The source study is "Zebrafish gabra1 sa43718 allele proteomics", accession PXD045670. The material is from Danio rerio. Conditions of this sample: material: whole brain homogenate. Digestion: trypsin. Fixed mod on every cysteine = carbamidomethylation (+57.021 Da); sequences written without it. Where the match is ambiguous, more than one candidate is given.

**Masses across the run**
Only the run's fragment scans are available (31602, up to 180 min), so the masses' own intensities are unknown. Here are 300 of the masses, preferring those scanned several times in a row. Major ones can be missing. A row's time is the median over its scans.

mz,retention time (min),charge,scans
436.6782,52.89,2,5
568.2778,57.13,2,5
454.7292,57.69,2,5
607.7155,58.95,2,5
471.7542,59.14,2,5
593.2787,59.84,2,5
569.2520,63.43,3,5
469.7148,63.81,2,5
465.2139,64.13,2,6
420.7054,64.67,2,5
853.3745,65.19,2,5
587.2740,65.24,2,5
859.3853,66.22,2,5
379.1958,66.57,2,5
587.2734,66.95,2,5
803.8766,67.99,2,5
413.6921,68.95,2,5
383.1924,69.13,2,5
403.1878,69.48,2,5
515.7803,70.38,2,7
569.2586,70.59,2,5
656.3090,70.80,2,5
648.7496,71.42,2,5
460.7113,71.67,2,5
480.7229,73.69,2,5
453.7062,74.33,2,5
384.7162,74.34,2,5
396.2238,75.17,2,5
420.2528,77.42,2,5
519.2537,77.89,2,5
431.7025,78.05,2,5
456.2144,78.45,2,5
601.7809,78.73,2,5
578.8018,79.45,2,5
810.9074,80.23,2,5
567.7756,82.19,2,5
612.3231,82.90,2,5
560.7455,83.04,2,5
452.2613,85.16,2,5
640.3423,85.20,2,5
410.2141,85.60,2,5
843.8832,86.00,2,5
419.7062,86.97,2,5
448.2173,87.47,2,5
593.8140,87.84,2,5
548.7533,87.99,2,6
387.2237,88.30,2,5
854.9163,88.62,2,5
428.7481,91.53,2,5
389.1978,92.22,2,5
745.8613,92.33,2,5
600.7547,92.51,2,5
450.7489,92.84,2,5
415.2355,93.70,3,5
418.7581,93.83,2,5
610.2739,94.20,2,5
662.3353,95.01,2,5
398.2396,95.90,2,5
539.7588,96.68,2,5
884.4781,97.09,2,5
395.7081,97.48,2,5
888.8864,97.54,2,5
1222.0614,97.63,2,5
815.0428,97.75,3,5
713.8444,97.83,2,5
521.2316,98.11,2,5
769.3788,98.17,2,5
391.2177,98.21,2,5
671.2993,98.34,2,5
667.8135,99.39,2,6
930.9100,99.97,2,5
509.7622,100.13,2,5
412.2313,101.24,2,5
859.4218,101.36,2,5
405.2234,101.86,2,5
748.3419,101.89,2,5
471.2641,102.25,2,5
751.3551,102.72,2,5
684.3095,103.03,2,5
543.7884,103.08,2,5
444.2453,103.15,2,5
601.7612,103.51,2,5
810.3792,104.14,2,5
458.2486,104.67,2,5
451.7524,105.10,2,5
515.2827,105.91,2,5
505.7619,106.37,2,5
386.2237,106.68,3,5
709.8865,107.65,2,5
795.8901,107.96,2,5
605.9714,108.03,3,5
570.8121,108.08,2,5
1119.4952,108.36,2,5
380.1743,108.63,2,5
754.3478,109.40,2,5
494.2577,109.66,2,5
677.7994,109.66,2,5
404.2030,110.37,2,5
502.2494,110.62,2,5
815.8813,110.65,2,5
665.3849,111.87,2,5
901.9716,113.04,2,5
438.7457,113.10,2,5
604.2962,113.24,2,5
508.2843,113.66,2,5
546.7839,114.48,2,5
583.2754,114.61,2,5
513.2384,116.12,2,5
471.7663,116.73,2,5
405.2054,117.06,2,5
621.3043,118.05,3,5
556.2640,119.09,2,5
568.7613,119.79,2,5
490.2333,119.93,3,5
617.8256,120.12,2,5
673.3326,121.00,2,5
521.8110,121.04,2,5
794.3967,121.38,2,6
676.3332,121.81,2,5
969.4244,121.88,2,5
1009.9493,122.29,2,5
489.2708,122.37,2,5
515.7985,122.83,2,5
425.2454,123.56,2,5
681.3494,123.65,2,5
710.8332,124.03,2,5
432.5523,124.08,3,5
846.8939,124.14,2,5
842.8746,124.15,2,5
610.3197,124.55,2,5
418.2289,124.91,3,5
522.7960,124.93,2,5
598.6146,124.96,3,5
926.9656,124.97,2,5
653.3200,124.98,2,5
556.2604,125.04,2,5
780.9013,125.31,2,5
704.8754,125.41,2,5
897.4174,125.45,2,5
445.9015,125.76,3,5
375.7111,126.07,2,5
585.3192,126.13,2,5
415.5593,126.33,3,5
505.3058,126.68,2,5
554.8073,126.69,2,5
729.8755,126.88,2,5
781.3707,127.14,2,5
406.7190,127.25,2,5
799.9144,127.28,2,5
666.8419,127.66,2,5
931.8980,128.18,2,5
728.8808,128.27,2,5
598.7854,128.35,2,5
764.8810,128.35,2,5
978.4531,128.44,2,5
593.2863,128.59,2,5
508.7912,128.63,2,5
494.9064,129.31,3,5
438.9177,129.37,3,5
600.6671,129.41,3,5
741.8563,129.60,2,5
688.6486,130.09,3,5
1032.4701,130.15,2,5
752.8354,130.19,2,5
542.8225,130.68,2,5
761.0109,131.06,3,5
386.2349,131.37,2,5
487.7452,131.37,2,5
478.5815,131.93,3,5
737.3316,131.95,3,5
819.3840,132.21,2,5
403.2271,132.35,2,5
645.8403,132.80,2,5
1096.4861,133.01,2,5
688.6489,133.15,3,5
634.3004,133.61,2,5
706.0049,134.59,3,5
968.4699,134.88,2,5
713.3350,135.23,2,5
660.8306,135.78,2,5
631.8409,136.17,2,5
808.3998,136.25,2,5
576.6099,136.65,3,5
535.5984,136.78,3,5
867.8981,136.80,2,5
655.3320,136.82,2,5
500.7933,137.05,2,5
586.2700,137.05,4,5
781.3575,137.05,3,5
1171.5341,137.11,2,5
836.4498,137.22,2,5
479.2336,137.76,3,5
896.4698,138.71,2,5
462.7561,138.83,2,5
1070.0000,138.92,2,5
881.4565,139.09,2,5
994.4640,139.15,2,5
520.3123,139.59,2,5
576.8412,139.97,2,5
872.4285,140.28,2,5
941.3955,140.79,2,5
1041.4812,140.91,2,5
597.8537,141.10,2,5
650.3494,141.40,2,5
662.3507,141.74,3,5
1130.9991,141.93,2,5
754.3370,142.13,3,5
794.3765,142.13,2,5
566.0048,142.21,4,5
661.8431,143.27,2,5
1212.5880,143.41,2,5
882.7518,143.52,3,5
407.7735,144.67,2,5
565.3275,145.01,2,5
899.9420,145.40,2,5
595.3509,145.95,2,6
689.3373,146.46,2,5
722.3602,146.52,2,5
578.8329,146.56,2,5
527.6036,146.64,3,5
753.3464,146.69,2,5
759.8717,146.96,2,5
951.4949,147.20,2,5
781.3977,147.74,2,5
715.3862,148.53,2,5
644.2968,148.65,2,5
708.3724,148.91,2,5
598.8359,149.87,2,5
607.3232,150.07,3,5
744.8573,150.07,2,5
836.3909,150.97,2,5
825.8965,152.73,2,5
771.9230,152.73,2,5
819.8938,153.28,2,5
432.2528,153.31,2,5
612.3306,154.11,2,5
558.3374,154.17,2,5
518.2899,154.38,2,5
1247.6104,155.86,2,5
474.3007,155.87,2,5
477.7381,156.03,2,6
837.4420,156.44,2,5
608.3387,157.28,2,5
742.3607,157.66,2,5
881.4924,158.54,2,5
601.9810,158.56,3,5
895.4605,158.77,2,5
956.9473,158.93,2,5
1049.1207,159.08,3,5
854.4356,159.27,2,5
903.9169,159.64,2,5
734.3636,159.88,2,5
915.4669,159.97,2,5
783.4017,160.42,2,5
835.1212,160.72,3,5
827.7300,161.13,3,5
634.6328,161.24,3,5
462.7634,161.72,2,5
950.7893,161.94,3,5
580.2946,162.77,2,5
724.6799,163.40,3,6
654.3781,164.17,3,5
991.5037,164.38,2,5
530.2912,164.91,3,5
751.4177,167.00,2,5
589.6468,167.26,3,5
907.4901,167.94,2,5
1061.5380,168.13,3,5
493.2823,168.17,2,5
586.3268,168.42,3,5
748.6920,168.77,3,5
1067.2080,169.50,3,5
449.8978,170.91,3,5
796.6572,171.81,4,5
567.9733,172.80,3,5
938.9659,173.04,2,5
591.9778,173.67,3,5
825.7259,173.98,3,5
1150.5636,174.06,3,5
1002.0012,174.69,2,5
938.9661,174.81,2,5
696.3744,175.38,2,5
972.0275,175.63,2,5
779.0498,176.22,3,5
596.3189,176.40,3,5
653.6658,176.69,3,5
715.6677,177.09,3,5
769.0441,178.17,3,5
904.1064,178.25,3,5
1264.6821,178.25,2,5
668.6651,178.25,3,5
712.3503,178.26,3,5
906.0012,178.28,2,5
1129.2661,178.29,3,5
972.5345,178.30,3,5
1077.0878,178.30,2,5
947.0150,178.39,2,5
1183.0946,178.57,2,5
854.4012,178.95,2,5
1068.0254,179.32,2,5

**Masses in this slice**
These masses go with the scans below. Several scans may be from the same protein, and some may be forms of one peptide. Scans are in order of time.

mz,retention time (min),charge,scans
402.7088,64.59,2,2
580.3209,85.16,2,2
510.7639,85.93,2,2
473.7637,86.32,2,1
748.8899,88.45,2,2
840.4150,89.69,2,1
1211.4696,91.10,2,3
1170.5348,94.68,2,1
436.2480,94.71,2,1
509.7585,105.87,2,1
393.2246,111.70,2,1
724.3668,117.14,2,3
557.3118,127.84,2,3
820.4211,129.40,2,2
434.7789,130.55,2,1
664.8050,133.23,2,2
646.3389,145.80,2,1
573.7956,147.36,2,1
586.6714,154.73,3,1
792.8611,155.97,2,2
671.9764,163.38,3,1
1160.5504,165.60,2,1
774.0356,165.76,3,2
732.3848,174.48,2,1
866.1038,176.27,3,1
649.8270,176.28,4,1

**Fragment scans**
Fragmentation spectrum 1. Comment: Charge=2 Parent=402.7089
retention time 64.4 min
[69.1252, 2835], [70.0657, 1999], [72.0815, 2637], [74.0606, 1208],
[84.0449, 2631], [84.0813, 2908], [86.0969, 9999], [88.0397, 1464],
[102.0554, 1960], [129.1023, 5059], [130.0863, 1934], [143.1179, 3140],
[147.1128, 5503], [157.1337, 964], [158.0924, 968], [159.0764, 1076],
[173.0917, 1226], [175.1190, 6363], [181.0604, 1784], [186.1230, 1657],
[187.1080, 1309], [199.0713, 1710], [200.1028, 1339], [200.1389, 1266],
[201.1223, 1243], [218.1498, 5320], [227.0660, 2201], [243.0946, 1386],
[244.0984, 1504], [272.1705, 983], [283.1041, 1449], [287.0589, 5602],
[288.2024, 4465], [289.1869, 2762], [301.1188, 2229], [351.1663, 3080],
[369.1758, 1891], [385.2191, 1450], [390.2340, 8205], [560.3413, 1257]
Best candidate: EDGITAAK, near certain
Protein: Guanine nucleotide-binding protein G(o) subunit alpha (gnao1a, F8W442)
Annotation: Imm-T (74.0606), Imm-E-18 (84.0449), Imm-K-17 (84.0813), Imm-L/I (86.0969), Imm-D (88.0397), a1 (102.0554), y1-18 (129.1023), y1-17 (130.0863), y1 (147.1128), y4-17(2+) (187.1080), y2-18 (200.1389), y2-17 (201.1223), y2 (218.1498), b2-18 (227.0660), y3 (289.1869), y4 (390.2340), y6 (560.3413)

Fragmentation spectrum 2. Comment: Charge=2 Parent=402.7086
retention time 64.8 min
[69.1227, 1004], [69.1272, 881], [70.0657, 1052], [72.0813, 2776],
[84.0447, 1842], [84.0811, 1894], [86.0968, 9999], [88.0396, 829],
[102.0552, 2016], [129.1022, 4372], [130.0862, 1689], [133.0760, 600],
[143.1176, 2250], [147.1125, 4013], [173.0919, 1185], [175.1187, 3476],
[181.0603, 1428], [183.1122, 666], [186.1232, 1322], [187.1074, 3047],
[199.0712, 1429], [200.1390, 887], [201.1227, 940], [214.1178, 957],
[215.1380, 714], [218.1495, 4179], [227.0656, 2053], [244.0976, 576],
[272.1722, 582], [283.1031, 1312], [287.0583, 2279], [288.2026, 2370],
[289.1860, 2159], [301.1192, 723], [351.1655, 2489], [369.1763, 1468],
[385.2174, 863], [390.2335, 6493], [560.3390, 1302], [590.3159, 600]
Same precursor as scan 1 and at about the same time. The peaks in common include scan 1's y1, y2, y3, y4 and y6.
Best candidate: EDGITAAK, near certain
Protein: Guanine nucleotide-binding protein G(o) subunit alpha (gnao1a, F8W442)
Annotation: Imm-E-18 (84.0447), Imm-K-17 (84.0811), Imm-L/I (86.0968), Imm-D (88.0396), a1 (102.0552), y1-18 (129.1022), y1-17 (130.0862), y1 (147.1125), internal TA (173.0919), y4-17(2+) (187.1074), y2-18 (200.1390), y2-17 (201.1227), internal IT (215.1380), y2 (218.1495), b2-18 (227.0656), y3 (289.1860), y4 (390.2335), y6 (560.3390)

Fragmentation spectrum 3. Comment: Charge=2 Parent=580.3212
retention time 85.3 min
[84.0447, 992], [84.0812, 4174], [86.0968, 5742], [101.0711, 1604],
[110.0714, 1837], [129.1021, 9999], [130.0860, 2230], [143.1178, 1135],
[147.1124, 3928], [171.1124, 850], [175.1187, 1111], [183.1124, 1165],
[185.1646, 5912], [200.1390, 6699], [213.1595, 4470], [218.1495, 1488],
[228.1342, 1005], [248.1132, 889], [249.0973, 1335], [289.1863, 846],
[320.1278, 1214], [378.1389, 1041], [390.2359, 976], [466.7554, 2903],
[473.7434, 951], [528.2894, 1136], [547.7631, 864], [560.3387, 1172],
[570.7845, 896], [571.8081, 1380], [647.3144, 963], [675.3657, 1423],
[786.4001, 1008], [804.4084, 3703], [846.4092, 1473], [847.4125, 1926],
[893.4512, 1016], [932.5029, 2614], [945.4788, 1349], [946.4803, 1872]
Compared with scan 1, the neutral mass is about 355.22 Da heavier. Recurring here: scan 1's y1, y2, y3, y4 and y6.
Best candidate: NLKEDGITAAK, near certain
Protein: Guanine nucleotide-binding protein G(o) subunit alpha (gnao1a, F8W442)
Annotation: Imm-E-18 (84.0447), Imm-K-17 (84.0812), Imm-L/I (86.0968), y1-18 (129.1021), y1-17 (130.0860), internal GI-28 (143.1178), y1 (147.1124), internal GI (171.1124), a2 (200.1390), y2 (218.1495), b2 (228.1342), y3 (289.1863), y4 (390.2359), y9(2+) (466.7554), y6 (560.3387), precursor-17(2+) (571.8081), y7 (675.3657), y8-18 (786.4001), y8 (804.4084), y9 (932.5029)

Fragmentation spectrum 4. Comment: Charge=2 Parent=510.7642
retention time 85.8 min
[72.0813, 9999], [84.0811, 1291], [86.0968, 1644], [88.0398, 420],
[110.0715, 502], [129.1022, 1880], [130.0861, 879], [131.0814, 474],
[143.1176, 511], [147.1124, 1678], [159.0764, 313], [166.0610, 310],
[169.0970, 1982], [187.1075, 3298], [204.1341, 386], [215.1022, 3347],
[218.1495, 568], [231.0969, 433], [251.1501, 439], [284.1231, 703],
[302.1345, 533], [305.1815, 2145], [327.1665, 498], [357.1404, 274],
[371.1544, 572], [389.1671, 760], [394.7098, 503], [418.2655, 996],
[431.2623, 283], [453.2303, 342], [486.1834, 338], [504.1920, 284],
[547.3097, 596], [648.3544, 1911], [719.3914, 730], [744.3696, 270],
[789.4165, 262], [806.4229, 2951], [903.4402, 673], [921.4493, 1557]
Best candidate: VDSATEISAK, near certain
Protein: Prothymosin alpha-B (ptmab, A5PLC8)
Annotation: Imm-V (72.0813), Imm-K-17 (84.0811), Imm-L/I (86.0968), Imm-D (88.0398), y1-18 (129.1022), y1-17 (130.0861), internal SA-28 (131.0814), y1 (147.1124), internal SA (159.0764), a2 (187.1075), b2 (215.1022), y2 (218.1495), internal TE (231.0969), b3-18 (284.1231), b3 (302.1345), y3 (305.1815), internal SATE (389.1671), y8-18(2+) (394.7098), y4 (418.2655), y5 (547.3097), y6 (648.3544), y7 (719.3914), y8 (806.4229), y9-18 (903.4402), y9 (921.4493)

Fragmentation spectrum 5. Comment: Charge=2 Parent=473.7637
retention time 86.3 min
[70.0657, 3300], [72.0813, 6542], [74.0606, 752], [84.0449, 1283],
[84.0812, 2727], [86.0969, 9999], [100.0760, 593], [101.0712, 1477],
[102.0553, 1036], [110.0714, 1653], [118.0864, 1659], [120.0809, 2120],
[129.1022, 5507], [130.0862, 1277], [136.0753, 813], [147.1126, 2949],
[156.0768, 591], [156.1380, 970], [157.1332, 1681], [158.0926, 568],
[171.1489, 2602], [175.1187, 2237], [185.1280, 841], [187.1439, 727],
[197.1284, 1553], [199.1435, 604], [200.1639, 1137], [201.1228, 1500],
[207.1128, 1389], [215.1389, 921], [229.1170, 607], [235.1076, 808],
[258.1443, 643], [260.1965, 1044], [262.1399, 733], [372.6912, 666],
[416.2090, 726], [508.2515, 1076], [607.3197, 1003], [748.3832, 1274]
Best candidate: VVGDQSLTK, very likely
Protein: Periostin (postna, A0AC58GMC3)
Annotation: Imm-V (72.0813), Imm-T (74.0606), Imm-Q-17 (84.0449), Imm-K-17 (84.0812), Imm-L/I (86.0969), Imm-Q (101.0712), y1-18 (129.1022), y1-17 (130.0862), y1 (147.1126), a2 (171.1489), b2 (199.1435), y7 (748.3832)

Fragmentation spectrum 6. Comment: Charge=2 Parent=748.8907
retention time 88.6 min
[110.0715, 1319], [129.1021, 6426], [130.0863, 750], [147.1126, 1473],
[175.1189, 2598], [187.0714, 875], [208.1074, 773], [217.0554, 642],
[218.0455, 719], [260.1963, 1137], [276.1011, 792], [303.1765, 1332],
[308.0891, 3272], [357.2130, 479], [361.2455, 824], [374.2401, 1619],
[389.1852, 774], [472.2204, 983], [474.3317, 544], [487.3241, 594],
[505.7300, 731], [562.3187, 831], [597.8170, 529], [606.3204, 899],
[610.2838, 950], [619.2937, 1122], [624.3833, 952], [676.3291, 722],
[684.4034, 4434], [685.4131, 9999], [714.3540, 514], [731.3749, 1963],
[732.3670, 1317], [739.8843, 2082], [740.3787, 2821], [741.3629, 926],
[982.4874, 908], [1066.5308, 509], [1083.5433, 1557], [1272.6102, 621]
Best candidate: EGVKTENDHINLK, near certain
Protein: Small ubiquitin-related modifier 3 (sumo3, Q6DI05) (or a close relative)
Annotation: Imm-H (110.0715), y1-18 (129.1021), y1-17 (130.0863), y1 (147.1126), b2 (187.0714), y2 (260.1963), y3-17 (357.2130), y3 (374.2401), y4 (487.3241), b9(2+) (505.7300), y10(2+) (606.3204), b11-18(2+) (610.2838), b11(2+) (619.2937), y5 (624.3833), precursor-18(2+) (739.8843), precursor-17(2+) (740.3787), y8 (982.4874), y9 (1083.5433)

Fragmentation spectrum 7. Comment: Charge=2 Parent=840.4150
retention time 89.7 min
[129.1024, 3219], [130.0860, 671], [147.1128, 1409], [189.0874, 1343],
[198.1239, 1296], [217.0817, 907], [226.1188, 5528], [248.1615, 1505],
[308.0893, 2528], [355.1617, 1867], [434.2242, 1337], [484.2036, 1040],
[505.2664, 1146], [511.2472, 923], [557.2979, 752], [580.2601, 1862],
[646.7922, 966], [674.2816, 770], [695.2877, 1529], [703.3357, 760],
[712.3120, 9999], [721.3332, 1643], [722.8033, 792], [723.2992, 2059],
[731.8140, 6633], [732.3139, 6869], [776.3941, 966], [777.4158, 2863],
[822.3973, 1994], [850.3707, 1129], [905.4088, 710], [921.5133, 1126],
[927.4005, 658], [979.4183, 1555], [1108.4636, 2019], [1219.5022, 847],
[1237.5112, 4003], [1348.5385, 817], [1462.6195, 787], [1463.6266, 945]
Best candidate: KEEEENPAHVEIQK, very likely
Protein: U3 small nucleolar ribonucleoprotein protein MPP10 isoform X1 (mphosph10, A0AC58FXL5)
Annotation: y1-18 (129.1024), y1-17 (130.0860), y1 (147.1128), b11(2+) (646.7922), b12(2+) (703.3357), y8 (921.5133), b8 (927.4005)

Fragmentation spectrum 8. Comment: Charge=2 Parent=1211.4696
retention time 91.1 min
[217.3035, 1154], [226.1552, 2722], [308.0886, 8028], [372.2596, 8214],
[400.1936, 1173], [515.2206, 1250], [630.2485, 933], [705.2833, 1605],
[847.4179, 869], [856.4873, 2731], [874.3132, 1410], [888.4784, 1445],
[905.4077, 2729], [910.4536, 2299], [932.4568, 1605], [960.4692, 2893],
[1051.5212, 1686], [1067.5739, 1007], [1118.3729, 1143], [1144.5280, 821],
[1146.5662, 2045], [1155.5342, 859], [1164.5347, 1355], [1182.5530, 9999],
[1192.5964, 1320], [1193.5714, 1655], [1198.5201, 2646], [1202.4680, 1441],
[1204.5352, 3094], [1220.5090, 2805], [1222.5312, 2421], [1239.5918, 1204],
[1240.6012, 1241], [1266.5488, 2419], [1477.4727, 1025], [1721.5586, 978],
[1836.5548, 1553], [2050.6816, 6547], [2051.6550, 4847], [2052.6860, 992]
Best candidate: RGADDDEDEDEDDEDDVDPKK, very likely
Protein: Prothymosin alpha-B (ptmab, A5PLC8)
Annotation: y3 (372.2596), b4 (400.1936), b5 (515.2206), b6 (630.2485), b8 (874.3132), b10 (1118.3729), precursor-18(2+) (1202.4680), b13 (1477.4727), b15 (1721.5586), b16 (1836.5548), b18 (2050.6816)

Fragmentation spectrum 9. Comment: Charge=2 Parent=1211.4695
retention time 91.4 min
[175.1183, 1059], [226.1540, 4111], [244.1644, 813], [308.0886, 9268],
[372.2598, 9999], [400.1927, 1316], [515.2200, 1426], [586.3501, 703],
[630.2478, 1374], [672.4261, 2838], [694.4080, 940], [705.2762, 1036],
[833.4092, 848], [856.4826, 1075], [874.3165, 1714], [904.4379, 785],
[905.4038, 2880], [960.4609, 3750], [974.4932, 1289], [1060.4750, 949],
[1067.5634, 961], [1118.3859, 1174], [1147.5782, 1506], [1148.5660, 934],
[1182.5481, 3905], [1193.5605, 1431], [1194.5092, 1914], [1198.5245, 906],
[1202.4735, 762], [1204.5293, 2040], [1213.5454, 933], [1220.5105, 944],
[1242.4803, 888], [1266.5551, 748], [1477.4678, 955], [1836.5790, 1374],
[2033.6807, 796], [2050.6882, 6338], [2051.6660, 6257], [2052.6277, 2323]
Same precursor as scan 8 and at about the same time. The peaks in common include scan 8's b5, b6, b8, b10, b13, b16, b18 and y3.
Best candidate: RGADDDEDEDEDDEDDVDPKK, very likely
Protein: Prothymosin alpha-B (ptmab, A5PLC8)
Annotation: y3 (372.2598), b4 (400.1927), b5 (515.2200), y5 (586.3501), b6 (630.2478), b8 (874.3165), y9 (1060.4750), b10 (1118.3859), b13 (1477.4678), b16 (1836.5790), b18 (2050.6882)

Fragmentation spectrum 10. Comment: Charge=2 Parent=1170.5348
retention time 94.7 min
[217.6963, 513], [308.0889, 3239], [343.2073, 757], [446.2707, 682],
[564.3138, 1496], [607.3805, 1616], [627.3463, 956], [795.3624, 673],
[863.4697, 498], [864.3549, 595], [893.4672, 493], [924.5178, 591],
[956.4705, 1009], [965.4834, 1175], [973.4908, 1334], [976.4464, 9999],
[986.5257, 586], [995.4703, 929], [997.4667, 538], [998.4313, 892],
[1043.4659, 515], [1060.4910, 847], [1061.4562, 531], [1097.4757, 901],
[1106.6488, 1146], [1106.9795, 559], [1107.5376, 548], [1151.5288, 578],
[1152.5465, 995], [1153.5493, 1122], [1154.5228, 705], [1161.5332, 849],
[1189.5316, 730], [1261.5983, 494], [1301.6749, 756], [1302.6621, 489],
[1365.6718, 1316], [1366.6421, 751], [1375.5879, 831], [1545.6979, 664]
Best candidate: AIQETHDAVADEGQCRPEADK, very likely
Protein: Ubiquitin carboxyl-terminal hydrolase (uchl1, Q7ZTI4)
Annotation: b7 (795.3624), b9 (965.4834), y9-17 (1043.4659), y9 (1060.4910), b20(2+) (1097.4757), b11 (1151.5288), precursor-18(2+) (1161.5332), y10 (1189.5316), y12 (1375.5879), y14 (1545.6979)

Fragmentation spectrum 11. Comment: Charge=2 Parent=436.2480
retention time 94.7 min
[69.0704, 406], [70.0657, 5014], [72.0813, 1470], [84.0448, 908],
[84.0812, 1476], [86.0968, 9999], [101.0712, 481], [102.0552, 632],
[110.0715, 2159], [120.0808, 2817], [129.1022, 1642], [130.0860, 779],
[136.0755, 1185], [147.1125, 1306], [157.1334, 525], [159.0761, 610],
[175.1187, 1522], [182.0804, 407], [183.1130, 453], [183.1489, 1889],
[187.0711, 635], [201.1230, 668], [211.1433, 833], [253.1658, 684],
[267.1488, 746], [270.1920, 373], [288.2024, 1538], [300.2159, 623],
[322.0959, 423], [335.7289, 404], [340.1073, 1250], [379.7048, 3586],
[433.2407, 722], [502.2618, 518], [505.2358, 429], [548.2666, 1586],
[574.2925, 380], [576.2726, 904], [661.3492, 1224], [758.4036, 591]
Best candidate: IPLDGTGAK, near certain
Protein: Ubiquitin domain-containing protein UBFD1 isoform X2 (ubfd1, A0AC58IW27)
Annotation: Imm-P (70.0657), Imm-K-17 (84.0812), Imm-L/I (86.0968), y1-18 (129.1022), y1-17 (130.0860), y1 (147.1125), internal GT (159.0761), a2 (183.1489), y2-17 (201.1230), b2 (211.1433), y8(2+) (379.7048), y5 (433.2407), y6 (548.2666), y7 (661.3492), y8 (758.4036)

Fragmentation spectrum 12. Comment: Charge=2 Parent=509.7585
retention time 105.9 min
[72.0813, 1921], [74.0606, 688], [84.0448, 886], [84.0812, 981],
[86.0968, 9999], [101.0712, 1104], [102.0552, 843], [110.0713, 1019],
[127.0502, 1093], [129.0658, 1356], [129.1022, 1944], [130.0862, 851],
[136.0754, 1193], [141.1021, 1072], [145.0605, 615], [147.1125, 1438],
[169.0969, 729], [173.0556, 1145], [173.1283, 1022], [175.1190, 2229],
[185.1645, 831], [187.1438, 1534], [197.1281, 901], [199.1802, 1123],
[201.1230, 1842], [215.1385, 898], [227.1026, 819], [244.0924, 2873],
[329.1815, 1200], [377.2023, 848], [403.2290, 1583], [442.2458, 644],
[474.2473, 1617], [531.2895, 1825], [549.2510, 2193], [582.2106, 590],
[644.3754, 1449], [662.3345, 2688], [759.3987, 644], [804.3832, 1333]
Best candidate: AGDILGDTEK, near certain
Protein: U3 small nucleolar ribonucleoprotein protein MPP10 isoform X1 (mphosph10, A0AC58FXL5)
Annotation: Imm-T (74.0606), Imm-E-18 (84.0448), Imm-K-17 (84.0812), Imm-L/I (86.0968), a2 (101.0712), Imm-E (102.0552), b2 (129.0658), y1-18 (129.1022), y1-17 (130.0862), y1 (147.1125), b3 (244.0924), y3 (377.2023), y5 (549.2510), y6 (662.3345)

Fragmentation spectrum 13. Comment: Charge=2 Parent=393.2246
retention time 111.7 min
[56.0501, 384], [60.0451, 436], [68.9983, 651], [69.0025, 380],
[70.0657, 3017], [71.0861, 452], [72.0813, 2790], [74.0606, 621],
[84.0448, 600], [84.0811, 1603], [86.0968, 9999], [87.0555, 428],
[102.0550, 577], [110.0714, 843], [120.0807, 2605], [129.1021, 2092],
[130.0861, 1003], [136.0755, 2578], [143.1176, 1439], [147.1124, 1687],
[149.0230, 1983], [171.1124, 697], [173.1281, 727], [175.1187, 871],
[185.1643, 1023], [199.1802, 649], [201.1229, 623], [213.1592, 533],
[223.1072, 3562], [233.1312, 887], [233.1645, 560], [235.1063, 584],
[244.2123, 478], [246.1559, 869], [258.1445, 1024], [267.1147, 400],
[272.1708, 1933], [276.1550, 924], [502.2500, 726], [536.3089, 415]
Best candidate: GLLPEEK, near certain
Protein: Ubiquitin domain-containing protein UBFD1 isoform X2 (ubfd1, A0AC58IW27)
Annotation: Imm-P (70.0657), Imm-E-18 (84.0448), Imm-K-17 (84.0811), Imm-L/I (86.0968), Imm-E (102.0550), y1-18 (129.1021), y1-17 (130.0861), a2 (143.1176), y1 (147.1124), b2 (171.1124), y2-18 (258.1445), y2 (276.1550), y4 (502.2500)

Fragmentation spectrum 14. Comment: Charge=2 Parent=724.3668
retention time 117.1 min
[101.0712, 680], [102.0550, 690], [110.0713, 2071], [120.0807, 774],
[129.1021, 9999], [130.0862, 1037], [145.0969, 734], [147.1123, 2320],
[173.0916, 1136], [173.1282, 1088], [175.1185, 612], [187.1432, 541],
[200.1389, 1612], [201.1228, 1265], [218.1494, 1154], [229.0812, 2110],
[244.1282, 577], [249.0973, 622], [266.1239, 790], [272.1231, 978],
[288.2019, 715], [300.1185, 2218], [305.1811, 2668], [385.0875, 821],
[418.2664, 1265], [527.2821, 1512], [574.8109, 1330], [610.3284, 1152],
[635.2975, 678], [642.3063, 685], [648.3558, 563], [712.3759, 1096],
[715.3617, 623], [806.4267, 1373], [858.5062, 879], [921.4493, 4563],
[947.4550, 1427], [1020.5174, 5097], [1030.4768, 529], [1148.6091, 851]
Compared with scan 4, the neutral mass is about 427.21 Da heavier. Shared peaks include that scan's y1, y2, y3, y4, y6, y8 and y9. Moved by the same mass: scan 4's b2 to 642.3063 (b6 here).
Best candidate: (ac)-ADAKVDSATEISAK, near certain
Protein: Prothymosin alpha-B (ptmab, A5PLC8)
Annotation: Imm-E (102.0550), y1-18 (129.1021), y1-17 (130.0862), internal AT-28 (145.0969), y1 (147.1123), internal AT (173.0916), y2-18 (200.1389), y2-17 (201.1228), y2 (218.1494), b2 (229.0812), a3 (272.1231), b3 (300.1185), y3 (305.1811), y4 (418.2664), b5 (527.2821), y11(2+) (574.8109), y12(2+) (610.3284), b6 (642.3063), y6 (648.3558), precursor-18(2+) (715.3617), y8 (806.4267), y9 (921.4493), y10 (1020.5174), y11 (1148.6091)

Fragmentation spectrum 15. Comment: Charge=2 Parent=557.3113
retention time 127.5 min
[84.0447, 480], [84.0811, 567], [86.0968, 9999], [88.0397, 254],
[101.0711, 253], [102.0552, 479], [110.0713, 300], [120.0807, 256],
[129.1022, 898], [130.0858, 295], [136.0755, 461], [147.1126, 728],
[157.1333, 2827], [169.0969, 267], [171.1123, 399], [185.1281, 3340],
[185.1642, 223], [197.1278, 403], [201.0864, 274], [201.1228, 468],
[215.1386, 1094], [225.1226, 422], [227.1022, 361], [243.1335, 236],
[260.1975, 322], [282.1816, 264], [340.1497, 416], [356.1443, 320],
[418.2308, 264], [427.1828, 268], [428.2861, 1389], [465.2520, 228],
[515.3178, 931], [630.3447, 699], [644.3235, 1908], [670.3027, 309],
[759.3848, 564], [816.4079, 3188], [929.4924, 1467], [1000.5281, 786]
Best candidate: IALGEDSPAIK, near certain
Protein: Aspartate aminotransferase (got1, Q7ZUW8)
Annotation: Imm-E-18 (84.0447), Imm-K-17 (84.0811), Imm-L/I (86.0968), Imm-D (88.0397), Imm-E (102.0552), y1-18 (129.1022), y1-17 (130.0858), y1 (147.1126), a2 (157.1333), internal PA (169.0969), internal LG (171.1123), b2 (185.1281), y2 (260.1975), internal PAI (282.1816), y4 (428.2861), y9(2+) (465.2520), y5 (515.3178), y6 (630.3447), y7 (759.3848), y8 (816.4079), y9 (929.4924), y10 (1000.5281)

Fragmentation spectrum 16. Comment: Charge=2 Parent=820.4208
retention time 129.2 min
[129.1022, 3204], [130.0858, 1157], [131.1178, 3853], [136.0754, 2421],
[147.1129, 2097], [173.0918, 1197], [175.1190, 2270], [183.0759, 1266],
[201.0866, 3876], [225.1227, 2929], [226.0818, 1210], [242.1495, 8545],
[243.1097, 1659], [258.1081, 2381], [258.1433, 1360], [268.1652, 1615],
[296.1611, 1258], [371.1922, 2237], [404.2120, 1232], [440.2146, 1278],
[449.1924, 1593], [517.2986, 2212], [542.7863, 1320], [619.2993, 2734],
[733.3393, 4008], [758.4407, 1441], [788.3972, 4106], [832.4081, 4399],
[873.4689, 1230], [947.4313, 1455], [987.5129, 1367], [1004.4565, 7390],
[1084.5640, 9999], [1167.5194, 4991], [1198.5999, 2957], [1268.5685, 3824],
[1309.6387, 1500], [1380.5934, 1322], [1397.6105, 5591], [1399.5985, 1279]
Best candidate: EAIQNPNDLQLQEK, near certain
Protein: Uncharacterized protein isoform X1 (fam49al, A0AC58HY01)
Annotation: y1-18 (129.1022), y1-17 (130.0858), y1 (147.1129), a2 (173.0918), b2-18 (183.0759), b2 (201.0866), y2-18 (258.1433), b3-18 (296.1611), y3 (404.2120), internal PNDL (440.2146), y4 (517.2986), y9(2+) (542.7863), y6 (758.4407), y7 (873.4689), y8 (987.5129), y9 (1084.5640), y10 (1198.5999), y11-17 (1309.6387)
Probably co-isolated: IQETYGDVNGLCNR [z=2] - y1 (175.1190), b2 (242.1495), b3 (371.1922), y3 (449.1924), y5 (619.2993), y6 (733.3393), y7 (832.4081), y8 (947.4313), y9 (1004.4565), y10 (1167.5194), y11 (1268.5685), y12 (1397.6105)

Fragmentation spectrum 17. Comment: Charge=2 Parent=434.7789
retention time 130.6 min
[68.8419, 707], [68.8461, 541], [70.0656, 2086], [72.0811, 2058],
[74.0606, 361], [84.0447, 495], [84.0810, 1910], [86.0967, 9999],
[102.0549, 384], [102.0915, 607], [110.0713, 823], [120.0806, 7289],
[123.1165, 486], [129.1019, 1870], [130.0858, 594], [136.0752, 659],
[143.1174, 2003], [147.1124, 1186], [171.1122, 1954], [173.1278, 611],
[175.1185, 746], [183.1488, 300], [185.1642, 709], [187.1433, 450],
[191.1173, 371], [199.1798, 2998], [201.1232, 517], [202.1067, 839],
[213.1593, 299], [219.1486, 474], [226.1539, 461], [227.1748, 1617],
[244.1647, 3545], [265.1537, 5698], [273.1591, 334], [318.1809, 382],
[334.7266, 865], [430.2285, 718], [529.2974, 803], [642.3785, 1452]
Best candidate: ILLVGEPK, near certain
Protein: Mitochondrial Rho GTPase 1-A (rhot1a, Q6NVC5)
Annotation: Imm-P (70.0656), Imm-V (72.0811), Imm-E-18 (84.0447), Imm-K-17 (84.0810), Imm-L/I (86.0967), Imm-E (102.0549), y1-18 (129.1019), y1-17 (130.0858), y1 (147.1124), internal LV-28 (185.1642), a2 (199.1798), internal LV (213.1593), y2-18 (226.1539), b2 (227.1748), y2 (244.1647), y5(2+) (265.1537), y4 (430.2285), y5 (529.2974), y6 (642.3785)

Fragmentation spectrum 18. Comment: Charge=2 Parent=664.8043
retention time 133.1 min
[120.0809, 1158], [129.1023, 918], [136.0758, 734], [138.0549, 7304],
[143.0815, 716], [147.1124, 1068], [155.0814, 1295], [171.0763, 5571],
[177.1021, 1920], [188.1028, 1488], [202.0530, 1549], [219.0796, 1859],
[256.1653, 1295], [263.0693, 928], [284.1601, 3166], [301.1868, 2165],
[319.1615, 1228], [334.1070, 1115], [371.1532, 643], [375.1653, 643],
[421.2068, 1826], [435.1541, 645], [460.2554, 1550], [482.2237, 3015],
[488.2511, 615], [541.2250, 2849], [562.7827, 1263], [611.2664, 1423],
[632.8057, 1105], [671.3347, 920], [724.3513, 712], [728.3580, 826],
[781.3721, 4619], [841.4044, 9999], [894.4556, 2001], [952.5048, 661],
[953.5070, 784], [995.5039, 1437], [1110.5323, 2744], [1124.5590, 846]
Best candidate: AM(ox)DTLGLEYGDK, near certain
Protein: Guanine nucleotide-binding protein G(o) subunit alpha (gnao1a, F8W442)
Annotation: y1-18 (129.1023), Imm-Y (136.0758), y1 (147.1124), b2-64 (155.0814), b2 (219.0796), y3 (319.1615), b3 (334.1070), b4-64 (371.1532), b4 (435.1541), y4 (482.2237), y5 (611.2664), precursor-64(2+) (632.8057), y6 (724.3513), y7 (781.3721), y8 (894.4556), y9 (995.5039), y10 (1110.5323)

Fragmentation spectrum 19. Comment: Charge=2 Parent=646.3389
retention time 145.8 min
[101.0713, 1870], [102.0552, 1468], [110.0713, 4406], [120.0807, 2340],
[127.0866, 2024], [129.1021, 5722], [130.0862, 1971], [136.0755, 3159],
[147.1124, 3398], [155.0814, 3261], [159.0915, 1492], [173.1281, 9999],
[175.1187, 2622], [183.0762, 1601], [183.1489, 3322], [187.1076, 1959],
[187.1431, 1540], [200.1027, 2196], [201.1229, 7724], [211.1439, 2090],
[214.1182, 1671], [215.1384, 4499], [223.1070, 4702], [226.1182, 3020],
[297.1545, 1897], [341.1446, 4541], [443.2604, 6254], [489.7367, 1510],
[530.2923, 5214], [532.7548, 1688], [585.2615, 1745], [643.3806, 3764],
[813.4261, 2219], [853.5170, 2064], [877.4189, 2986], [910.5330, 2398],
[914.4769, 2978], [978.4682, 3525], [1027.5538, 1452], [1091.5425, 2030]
Best candidate: SIITGIEM(ox)FHK, very likely
Protein: Elongation factor Tu (tufm, Q5BJ17)
Annotation: Imm-E (102.0552), Imm-H (110.0713), Imm-F (120.0807), y1-18 (129.1021), y1-17 (130.0862), y1 (147.1124), a2 (173.1281), b2 (201.1229), y8(2+) (489.7367), y7-64 (813.4261), y7 (877.4189), y8 (978.4682), y9-64 (1027.5538), y9 (1091.5425)
Probably co-isolated: VNAGDQPGADVGPLISPQAK [z=3] - b2 (214.1182), y4 (443.2604), y5 (530.2923), b6 (585.2615), y9 (910.5330)

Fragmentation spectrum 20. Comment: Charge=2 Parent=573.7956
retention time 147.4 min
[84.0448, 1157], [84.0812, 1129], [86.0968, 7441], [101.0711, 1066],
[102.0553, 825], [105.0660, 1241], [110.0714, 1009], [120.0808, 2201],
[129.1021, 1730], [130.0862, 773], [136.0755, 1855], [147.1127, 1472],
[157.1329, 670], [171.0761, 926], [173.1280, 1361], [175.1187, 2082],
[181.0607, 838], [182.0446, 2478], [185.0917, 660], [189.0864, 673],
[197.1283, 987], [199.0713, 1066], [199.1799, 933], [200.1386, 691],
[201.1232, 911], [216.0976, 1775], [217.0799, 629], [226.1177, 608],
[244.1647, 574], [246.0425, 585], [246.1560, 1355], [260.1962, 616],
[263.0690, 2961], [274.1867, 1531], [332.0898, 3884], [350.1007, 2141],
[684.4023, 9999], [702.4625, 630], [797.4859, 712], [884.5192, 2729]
Best candidate: DM(ox)SLPVLEAR, near certain
Protein: Delta-1-pyrroline-5-carboxylate synthase (aldh18a1, A0A8M3B4R7)
Annotation: Imm-E-18 (84.0448), Imm-L/I (86.0968), Imm-E (102.0553), internal SL-28 (173.1280), y1 (175.1187), internal PV (197.1283), b2-64 (199.0713), internal SL (201.1232), y2 (246.1560), b2 (263.0690), b3-18 (332.0898), b3 (350.1007), y6 (684.4023), y7 (797.4859), y8 (884.5192)

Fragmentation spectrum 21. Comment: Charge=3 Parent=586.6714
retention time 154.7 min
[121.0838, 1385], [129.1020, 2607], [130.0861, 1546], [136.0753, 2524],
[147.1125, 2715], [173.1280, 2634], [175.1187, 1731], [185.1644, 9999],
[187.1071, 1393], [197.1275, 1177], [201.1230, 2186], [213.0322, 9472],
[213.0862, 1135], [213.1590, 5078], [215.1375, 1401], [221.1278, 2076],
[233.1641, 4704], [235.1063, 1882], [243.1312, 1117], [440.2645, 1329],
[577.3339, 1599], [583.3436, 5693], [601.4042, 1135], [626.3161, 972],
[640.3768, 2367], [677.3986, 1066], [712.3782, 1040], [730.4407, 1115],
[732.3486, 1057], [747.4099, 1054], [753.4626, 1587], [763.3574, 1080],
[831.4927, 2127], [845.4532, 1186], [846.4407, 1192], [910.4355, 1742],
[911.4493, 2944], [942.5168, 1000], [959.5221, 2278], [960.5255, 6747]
Best candidate: ILHELAQEALSIHGVK, very likely
Protein: Delta-1-pyrroline-5-carboxylate synthase (aldh18a1, A0A8M3B4R7)
Annotation: y1-18 (129.1020), y1-17 (130.0861), y1 (147.1125), y4 (440.2645), y6 (640.3768), b6 (677.3986), y7 (753.4626)

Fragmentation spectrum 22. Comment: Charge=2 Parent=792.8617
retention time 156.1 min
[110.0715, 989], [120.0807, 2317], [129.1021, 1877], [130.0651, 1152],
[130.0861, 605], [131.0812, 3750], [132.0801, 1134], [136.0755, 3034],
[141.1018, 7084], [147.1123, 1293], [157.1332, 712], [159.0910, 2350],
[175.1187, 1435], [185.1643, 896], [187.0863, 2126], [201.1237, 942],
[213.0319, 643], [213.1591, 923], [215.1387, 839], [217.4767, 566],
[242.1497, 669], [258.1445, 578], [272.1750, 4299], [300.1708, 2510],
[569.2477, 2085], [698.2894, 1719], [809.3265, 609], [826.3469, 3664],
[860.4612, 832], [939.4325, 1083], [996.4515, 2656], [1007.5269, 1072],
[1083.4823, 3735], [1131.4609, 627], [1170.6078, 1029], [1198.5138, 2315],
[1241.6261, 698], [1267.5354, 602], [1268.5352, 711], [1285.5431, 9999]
Best candidate: LWSDSGIQECFSR, near certain
Protein: Guanine nucleotide-binding protein G(o) subunit alpha (gnao1a, F8W442)
Annotation: Imm-F (120.0807), Imm-W (159.0910), y1 (175.1187), internal IQ (242.1497), internal SGI (258.1445), a2 (272.1750), b2 (300.1708), y4 (569.2477), y5 (698.2894), y6-17 (809.3265), y6 (826.3469), y7 (939.4325), y8 (996.4515), y9 (1083.4823), y10 (1198.5138), y11-18 (1267.5354), y11-18+i (1268.5352), y11 (1285.5431)

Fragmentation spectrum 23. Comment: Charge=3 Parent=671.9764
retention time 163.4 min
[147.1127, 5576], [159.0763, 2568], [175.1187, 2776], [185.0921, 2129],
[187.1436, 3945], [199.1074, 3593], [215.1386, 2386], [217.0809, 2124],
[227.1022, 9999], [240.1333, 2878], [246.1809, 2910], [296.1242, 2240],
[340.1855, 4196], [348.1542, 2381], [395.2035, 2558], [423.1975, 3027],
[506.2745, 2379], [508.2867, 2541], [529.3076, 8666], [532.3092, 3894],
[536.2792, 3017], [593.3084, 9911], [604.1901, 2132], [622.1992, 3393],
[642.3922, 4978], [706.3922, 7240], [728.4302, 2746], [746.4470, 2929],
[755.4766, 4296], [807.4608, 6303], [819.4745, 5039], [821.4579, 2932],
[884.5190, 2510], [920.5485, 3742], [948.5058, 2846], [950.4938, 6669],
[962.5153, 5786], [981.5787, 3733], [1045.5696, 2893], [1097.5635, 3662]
Best candidate: M(ox)EDTEPYSPELLSAM(ox)IR, near certain
Protein: Guanine nucleotide-binding protein G(o) subunit alpha (gnao1a, F8W442)
Annotation: y1 (175.1187), internal PEL (340.1855), internal PYS (348.1542), y4 (506.2745), y5-64 (529.3076), y5 (593.3084), b5-18 (604.1901), b5 (622.1992), y6-64 (642.3922), y6 (706.3922), y7-64 (755.4766), y7 (819.4745), y8-64 (884.5190), y9 (1045.5696)

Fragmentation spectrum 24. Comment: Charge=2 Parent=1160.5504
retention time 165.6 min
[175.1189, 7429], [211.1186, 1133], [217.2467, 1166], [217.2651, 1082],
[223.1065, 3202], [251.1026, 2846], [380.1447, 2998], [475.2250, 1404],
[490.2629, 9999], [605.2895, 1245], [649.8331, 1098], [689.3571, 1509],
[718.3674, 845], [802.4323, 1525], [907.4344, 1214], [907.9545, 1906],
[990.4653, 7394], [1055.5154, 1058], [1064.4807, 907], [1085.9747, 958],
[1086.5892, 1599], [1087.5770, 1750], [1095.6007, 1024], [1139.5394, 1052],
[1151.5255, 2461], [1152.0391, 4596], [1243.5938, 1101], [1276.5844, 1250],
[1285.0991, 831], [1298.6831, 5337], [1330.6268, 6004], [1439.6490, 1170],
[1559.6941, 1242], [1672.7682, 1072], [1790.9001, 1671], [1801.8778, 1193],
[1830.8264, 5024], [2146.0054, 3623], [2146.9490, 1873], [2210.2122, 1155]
Best candidate: AREYQLNDSAQYYLDSLDR, near certain
Protein: Guanine nucleotide-binding protein G(o) subunit alpha (gnao1a, F8W442)
Annotation: y1 (175.1189), b2-17 (211.1186), y4 (490.2629), y5 (605.2895), y6 (718.3674), b8 (990.4653), b18-18(2+) (1064.4807), precursor-18(2+) (1151.5255), precursor-17(2+) (1152.0391), y10 (1243.5938), b11 (1276.5844), y11 (1330.6268), b12 (1439.6490), y13 (1559.6941), y14 (1672.7682), b15 (1830.8264)

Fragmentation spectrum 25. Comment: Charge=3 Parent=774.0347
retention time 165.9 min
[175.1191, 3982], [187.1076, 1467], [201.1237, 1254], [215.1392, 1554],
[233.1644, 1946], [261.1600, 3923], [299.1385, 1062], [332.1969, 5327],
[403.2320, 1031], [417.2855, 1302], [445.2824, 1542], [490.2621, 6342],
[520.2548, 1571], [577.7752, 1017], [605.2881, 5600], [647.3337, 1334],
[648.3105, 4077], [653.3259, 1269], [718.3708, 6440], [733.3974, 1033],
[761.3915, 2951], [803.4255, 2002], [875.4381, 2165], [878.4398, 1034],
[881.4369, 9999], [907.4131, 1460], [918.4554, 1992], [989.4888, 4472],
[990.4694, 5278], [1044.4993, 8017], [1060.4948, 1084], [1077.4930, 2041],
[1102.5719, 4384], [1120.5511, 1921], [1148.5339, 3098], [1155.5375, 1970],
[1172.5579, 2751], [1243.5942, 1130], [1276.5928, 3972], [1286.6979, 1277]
The same neutral mass as scan 24, in a different charge state and at about the same time. The peaks in common include scan 24's b8, b11, y1, y4, y5, y6 and y10.
Best candidate: AREYQLNDSAQYYLDSLDR, near certain
Protein: Guanine nucleotide-binding protein G(o) subunit alpha (gnao1a, F8W442)
Annotation: y1 (175.1191), internal SL (201.1237), y3 (403.2320), y4 (490.2621), b4 (520.2548), y9-18(2+) (577.7752), y5 (605.2881), b5 (648.3105), y6 (718.3708), a6 (733.3974), b6 (761.3915), b7 (875.4381), y7 (881.4369), b15-17(2+) (907.4131), b8 (990.4694), y8 (1044.4993), b9 (1077.4930), b10 (1148.5339), y9-17 (1155.5375), y9 (1172.5579), y10 (1243.5942), b11 (1276.5928)
Probably co-isolated: IFAIIADGVANESVK [z=2] - b2 (261.1600), b3 (332.1969), b4 (445.2824), y6 (647.3337), y8 (803.4255), y9 (918.4554), y10 (989.4888), y11 (1102.5719), y13 (1286.6979)

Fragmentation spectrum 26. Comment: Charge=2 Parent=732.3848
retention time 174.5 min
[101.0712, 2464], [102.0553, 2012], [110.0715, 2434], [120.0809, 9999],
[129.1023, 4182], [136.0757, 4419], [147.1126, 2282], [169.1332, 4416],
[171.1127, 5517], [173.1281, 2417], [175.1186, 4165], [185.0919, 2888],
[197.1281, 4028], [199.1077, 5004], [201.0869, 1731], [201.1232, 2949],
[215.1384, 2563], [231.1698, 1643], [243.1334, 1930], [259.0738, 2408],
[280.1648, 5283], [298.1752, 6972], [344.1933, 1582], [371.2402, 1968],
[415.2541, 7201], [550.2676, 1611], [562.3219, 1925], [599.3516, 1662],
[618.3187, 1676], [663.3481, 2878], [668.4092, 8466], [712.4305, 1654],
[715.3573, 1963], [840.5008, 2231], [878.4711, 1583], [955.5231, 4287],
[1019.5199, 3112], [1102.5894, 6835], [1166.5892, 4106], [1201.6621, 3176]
Best candidate: TPVFDQIIDM(ox)LR, near certain
Protein: Delta-1-pyrroline-5-carboxylate synthase (aldh18a1, A0A8M3B4R7)
Annotation: Imm-Q (101.0712), Imm-F (120.0809), a2 (171.1127), y1 (175.1186), b2 (199.1077), b3-18 (280.1648), b3 (298.1752), y3-64 (371.2402), y4 (550.2676), y5-64 (599.3516), y5 (663.3481), y6-64 (712.4305), y8-64 (955.5231), y8 (1019.5199), y9-64 (1102.5894), y9 (1166.5892), y10-64 (1201.6621)

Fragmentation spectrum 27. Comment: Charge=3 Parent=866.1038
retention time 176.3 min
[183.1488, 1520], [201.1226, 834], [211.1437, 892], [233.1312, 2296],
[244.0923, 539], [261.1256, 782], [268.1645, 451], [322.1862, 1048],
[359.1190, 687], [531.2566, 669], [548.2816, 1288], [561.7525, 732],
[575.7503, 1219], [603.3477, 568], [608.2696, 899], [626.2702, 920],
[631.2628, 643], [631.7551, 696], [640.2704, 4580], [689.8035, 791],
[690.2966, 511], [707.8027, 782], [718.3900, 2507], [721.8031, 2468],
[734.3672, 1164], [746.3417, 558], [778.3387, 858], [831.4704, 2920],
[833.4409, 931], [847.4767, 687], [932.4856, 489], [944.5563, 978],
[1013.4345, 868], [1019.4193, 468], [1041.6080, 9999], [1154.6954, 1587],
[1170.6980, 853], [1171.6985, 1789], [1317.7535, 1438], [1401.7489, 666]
Best candidate: M(ox)IADDHSLNHEYLPILGLPEFR, near certain
Protein: Aspartate aminotransferase (got1, Q7ZUW8)
Annotation: internal LP-28 (183.1488), internal SL (201.1226), internal LP (211.1437), a2 (233.1312), b2 (261.1256), b3-64 (268.1645), y2 (322.1862), y4-17 (531.2566), y4 (548.2816), b10(2+) (575.7503), b11-18(2+) (631.2628), b11-17(2+) (631.7551), b11(2+) (640.2704), y6 (718.3900), b12(2+) (721.8031), b13(2+) (778.3387), y7 (831.4704), y8 (944.5563), b9 (1013.4345), y9 (1041.6080), y10 (1154.6954), y11 (1317.7535)

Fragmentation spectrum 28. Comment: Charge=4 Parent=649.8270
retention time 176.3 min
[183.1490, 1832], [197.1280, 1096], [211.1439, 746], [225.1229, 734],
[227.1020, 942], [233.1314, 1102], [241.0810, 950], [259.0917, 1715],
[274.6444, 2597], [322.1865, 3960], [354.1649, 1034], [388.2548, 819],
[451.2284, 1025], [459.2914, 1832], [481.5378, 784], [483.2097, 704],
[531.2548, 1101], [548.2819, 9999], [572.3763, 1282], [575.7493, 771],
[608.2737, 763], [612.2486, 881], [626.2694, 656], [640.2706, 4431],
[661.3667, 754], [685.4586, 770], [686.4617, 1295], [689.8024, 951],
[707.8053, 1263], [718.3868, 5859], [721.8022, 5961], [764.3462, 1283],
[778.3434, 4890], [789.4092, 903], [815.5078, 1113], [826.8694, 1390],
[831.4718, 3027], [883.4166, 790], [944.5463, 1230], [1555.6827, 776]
Same neutral mass as scan 27, at another charge and at about the same time. The peaks in common include that scan's b11(2+), b12(2+), b13(2+), y2, y4, y6, y7 and y8.
Best candidate: M(ox)IADDHSLNHEYLPILGLPEFR, near certain
Protein: Aspartate aminotransferase (got1, Q7ZUW8)
Annotation: internal LP-28 (183.1490), b2-64 (197.1280), internal LP (211.1439), internal PE (227.1020), a2 (233.1314), y4(2+) (274.6444), y2 (322.1865), y3 (451.2284), b12(3+) (481.5378), y4-17 (531.2548), y4 (548.2819), b10(2+) (575.7493), b11(2+) (640.2706), y5 (661.3667), y6 (718.3868), b12(2+) (721.8022), b13(2+) (778.3434), b14(2+) (826.8694), y7 (831.4718), b15(2+) (883.4166), y8 (944.5463), b13 (1555.6827)

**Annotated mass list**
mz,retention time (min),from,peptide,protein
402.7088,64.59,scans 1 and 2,EDGITAAK,gnao1a
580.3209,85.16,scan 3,NLKEDGITAAK,gnao1a
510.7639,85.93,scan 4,VDSATEISAK,ptmab
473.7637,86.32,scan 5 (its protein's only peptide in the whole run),VVGDQSLTK,postna (rests on one peptide)
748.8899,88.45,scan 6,EGVKTENDHINLK,sumo3 (or a close relative)
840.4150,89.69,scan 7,KEEEENPAHVEIQK,mphosph10
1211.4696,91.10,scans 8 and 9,RGADDDEDEDEDDEDDVDPKK,ptmab
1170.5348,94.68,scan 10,AIQETHDAVADEGQCRPEADK,uchl1
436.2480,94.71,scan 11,IPLDGTGAK,ubfd1
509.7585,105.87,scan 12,AGDILGDTEK,mphosph10
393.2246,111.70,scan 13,GLLPEEK,ubfd1
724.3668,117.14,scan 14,(ac)-ADAKVDSATEISAK,ptmab
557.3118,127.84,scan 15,IALGEDSPAIK,got1
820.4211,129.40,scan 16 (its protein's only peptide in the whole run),EAIQNPNDLQLQEK,fam49al (rests on one peptide)
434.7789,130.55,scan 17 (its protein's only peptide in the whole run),ILLVGEPK,rhot1a (rests on one peptide)
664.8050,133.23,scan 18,AM(ox)DTLGLEYGDK,gnao1a
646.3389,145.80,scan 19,SIITGIEM(ox)FHK,tufm
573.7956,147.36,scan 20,DM(ox)SLPVLEAR,aldh18a1
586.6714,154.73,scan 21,ILHELAQEALSIHGVK,aldh18a1
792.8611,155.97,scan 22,LWSDSGIQECFSR,gnao1a
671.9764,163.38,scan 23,M(ox)EDTEPYSPELLSAM(ox)IR,gnao1a
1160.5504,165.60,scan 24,AREYQLNDSAQYYLDSLDR,gnao1a
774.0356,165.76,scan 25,AREYQLNDSAQYYLDSLDR,gnao1a
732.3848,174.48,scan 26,TPVFDQIIDM(ox)LR,aldh18a1
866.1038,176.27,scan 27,M(ox)IADDHSLNHEYLPILGLPEFR,got1
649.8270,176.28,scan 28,M(ox)IADDHSLNHEYLPILGLPEFR,got1

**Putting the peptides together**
- Scans 1, 2, 3, 18, 22, 23, 24 and 25: 6 peptides of Guanine nucleotide-binding protein G(o) subunit alpha (gnao1a, F8W442). These scans cover residues 22-32, 87-98 and 114-162 of its 354 residues.
- Scans 4, 8, 9 and 14: 3 peptides of Prothymosin alpha-B (ptmab, A5PLC8). These scans cover residues 2-15 and 82-102 of its 106 residues.
- Scans 7 and 12: 2 peptides of U3 small nucleolar ribonucleoprotein protein MPP10 isoform X1 (mphosph10, A0AC58FXL5). These scans cover residues 500-513 and 575-584 of its 700 residues.
- Scans 11 and 13: 2 peptides of Ubiquitin domain-containing protein UBFD1 isoform X2 (ubfd1, A0AC58IW27). These scans cover residues 82-90 and 112-118 of its 290 residues.
- Scans 15, 27 and 28: 2 peptides of Aspartate aminotransferase (got1, Q7ZUW8). These scans cover residues 57-78 and 84-94 of its 410 residues.
- Scans 20, 21 and 26: 3 peptides of Delta-1-pyrroline-5-carboxylate synthase (aldh18a1, A0A8M3B4R7). These scans cover residues 153-162, 520-535 and 632-643 of its 805 residues.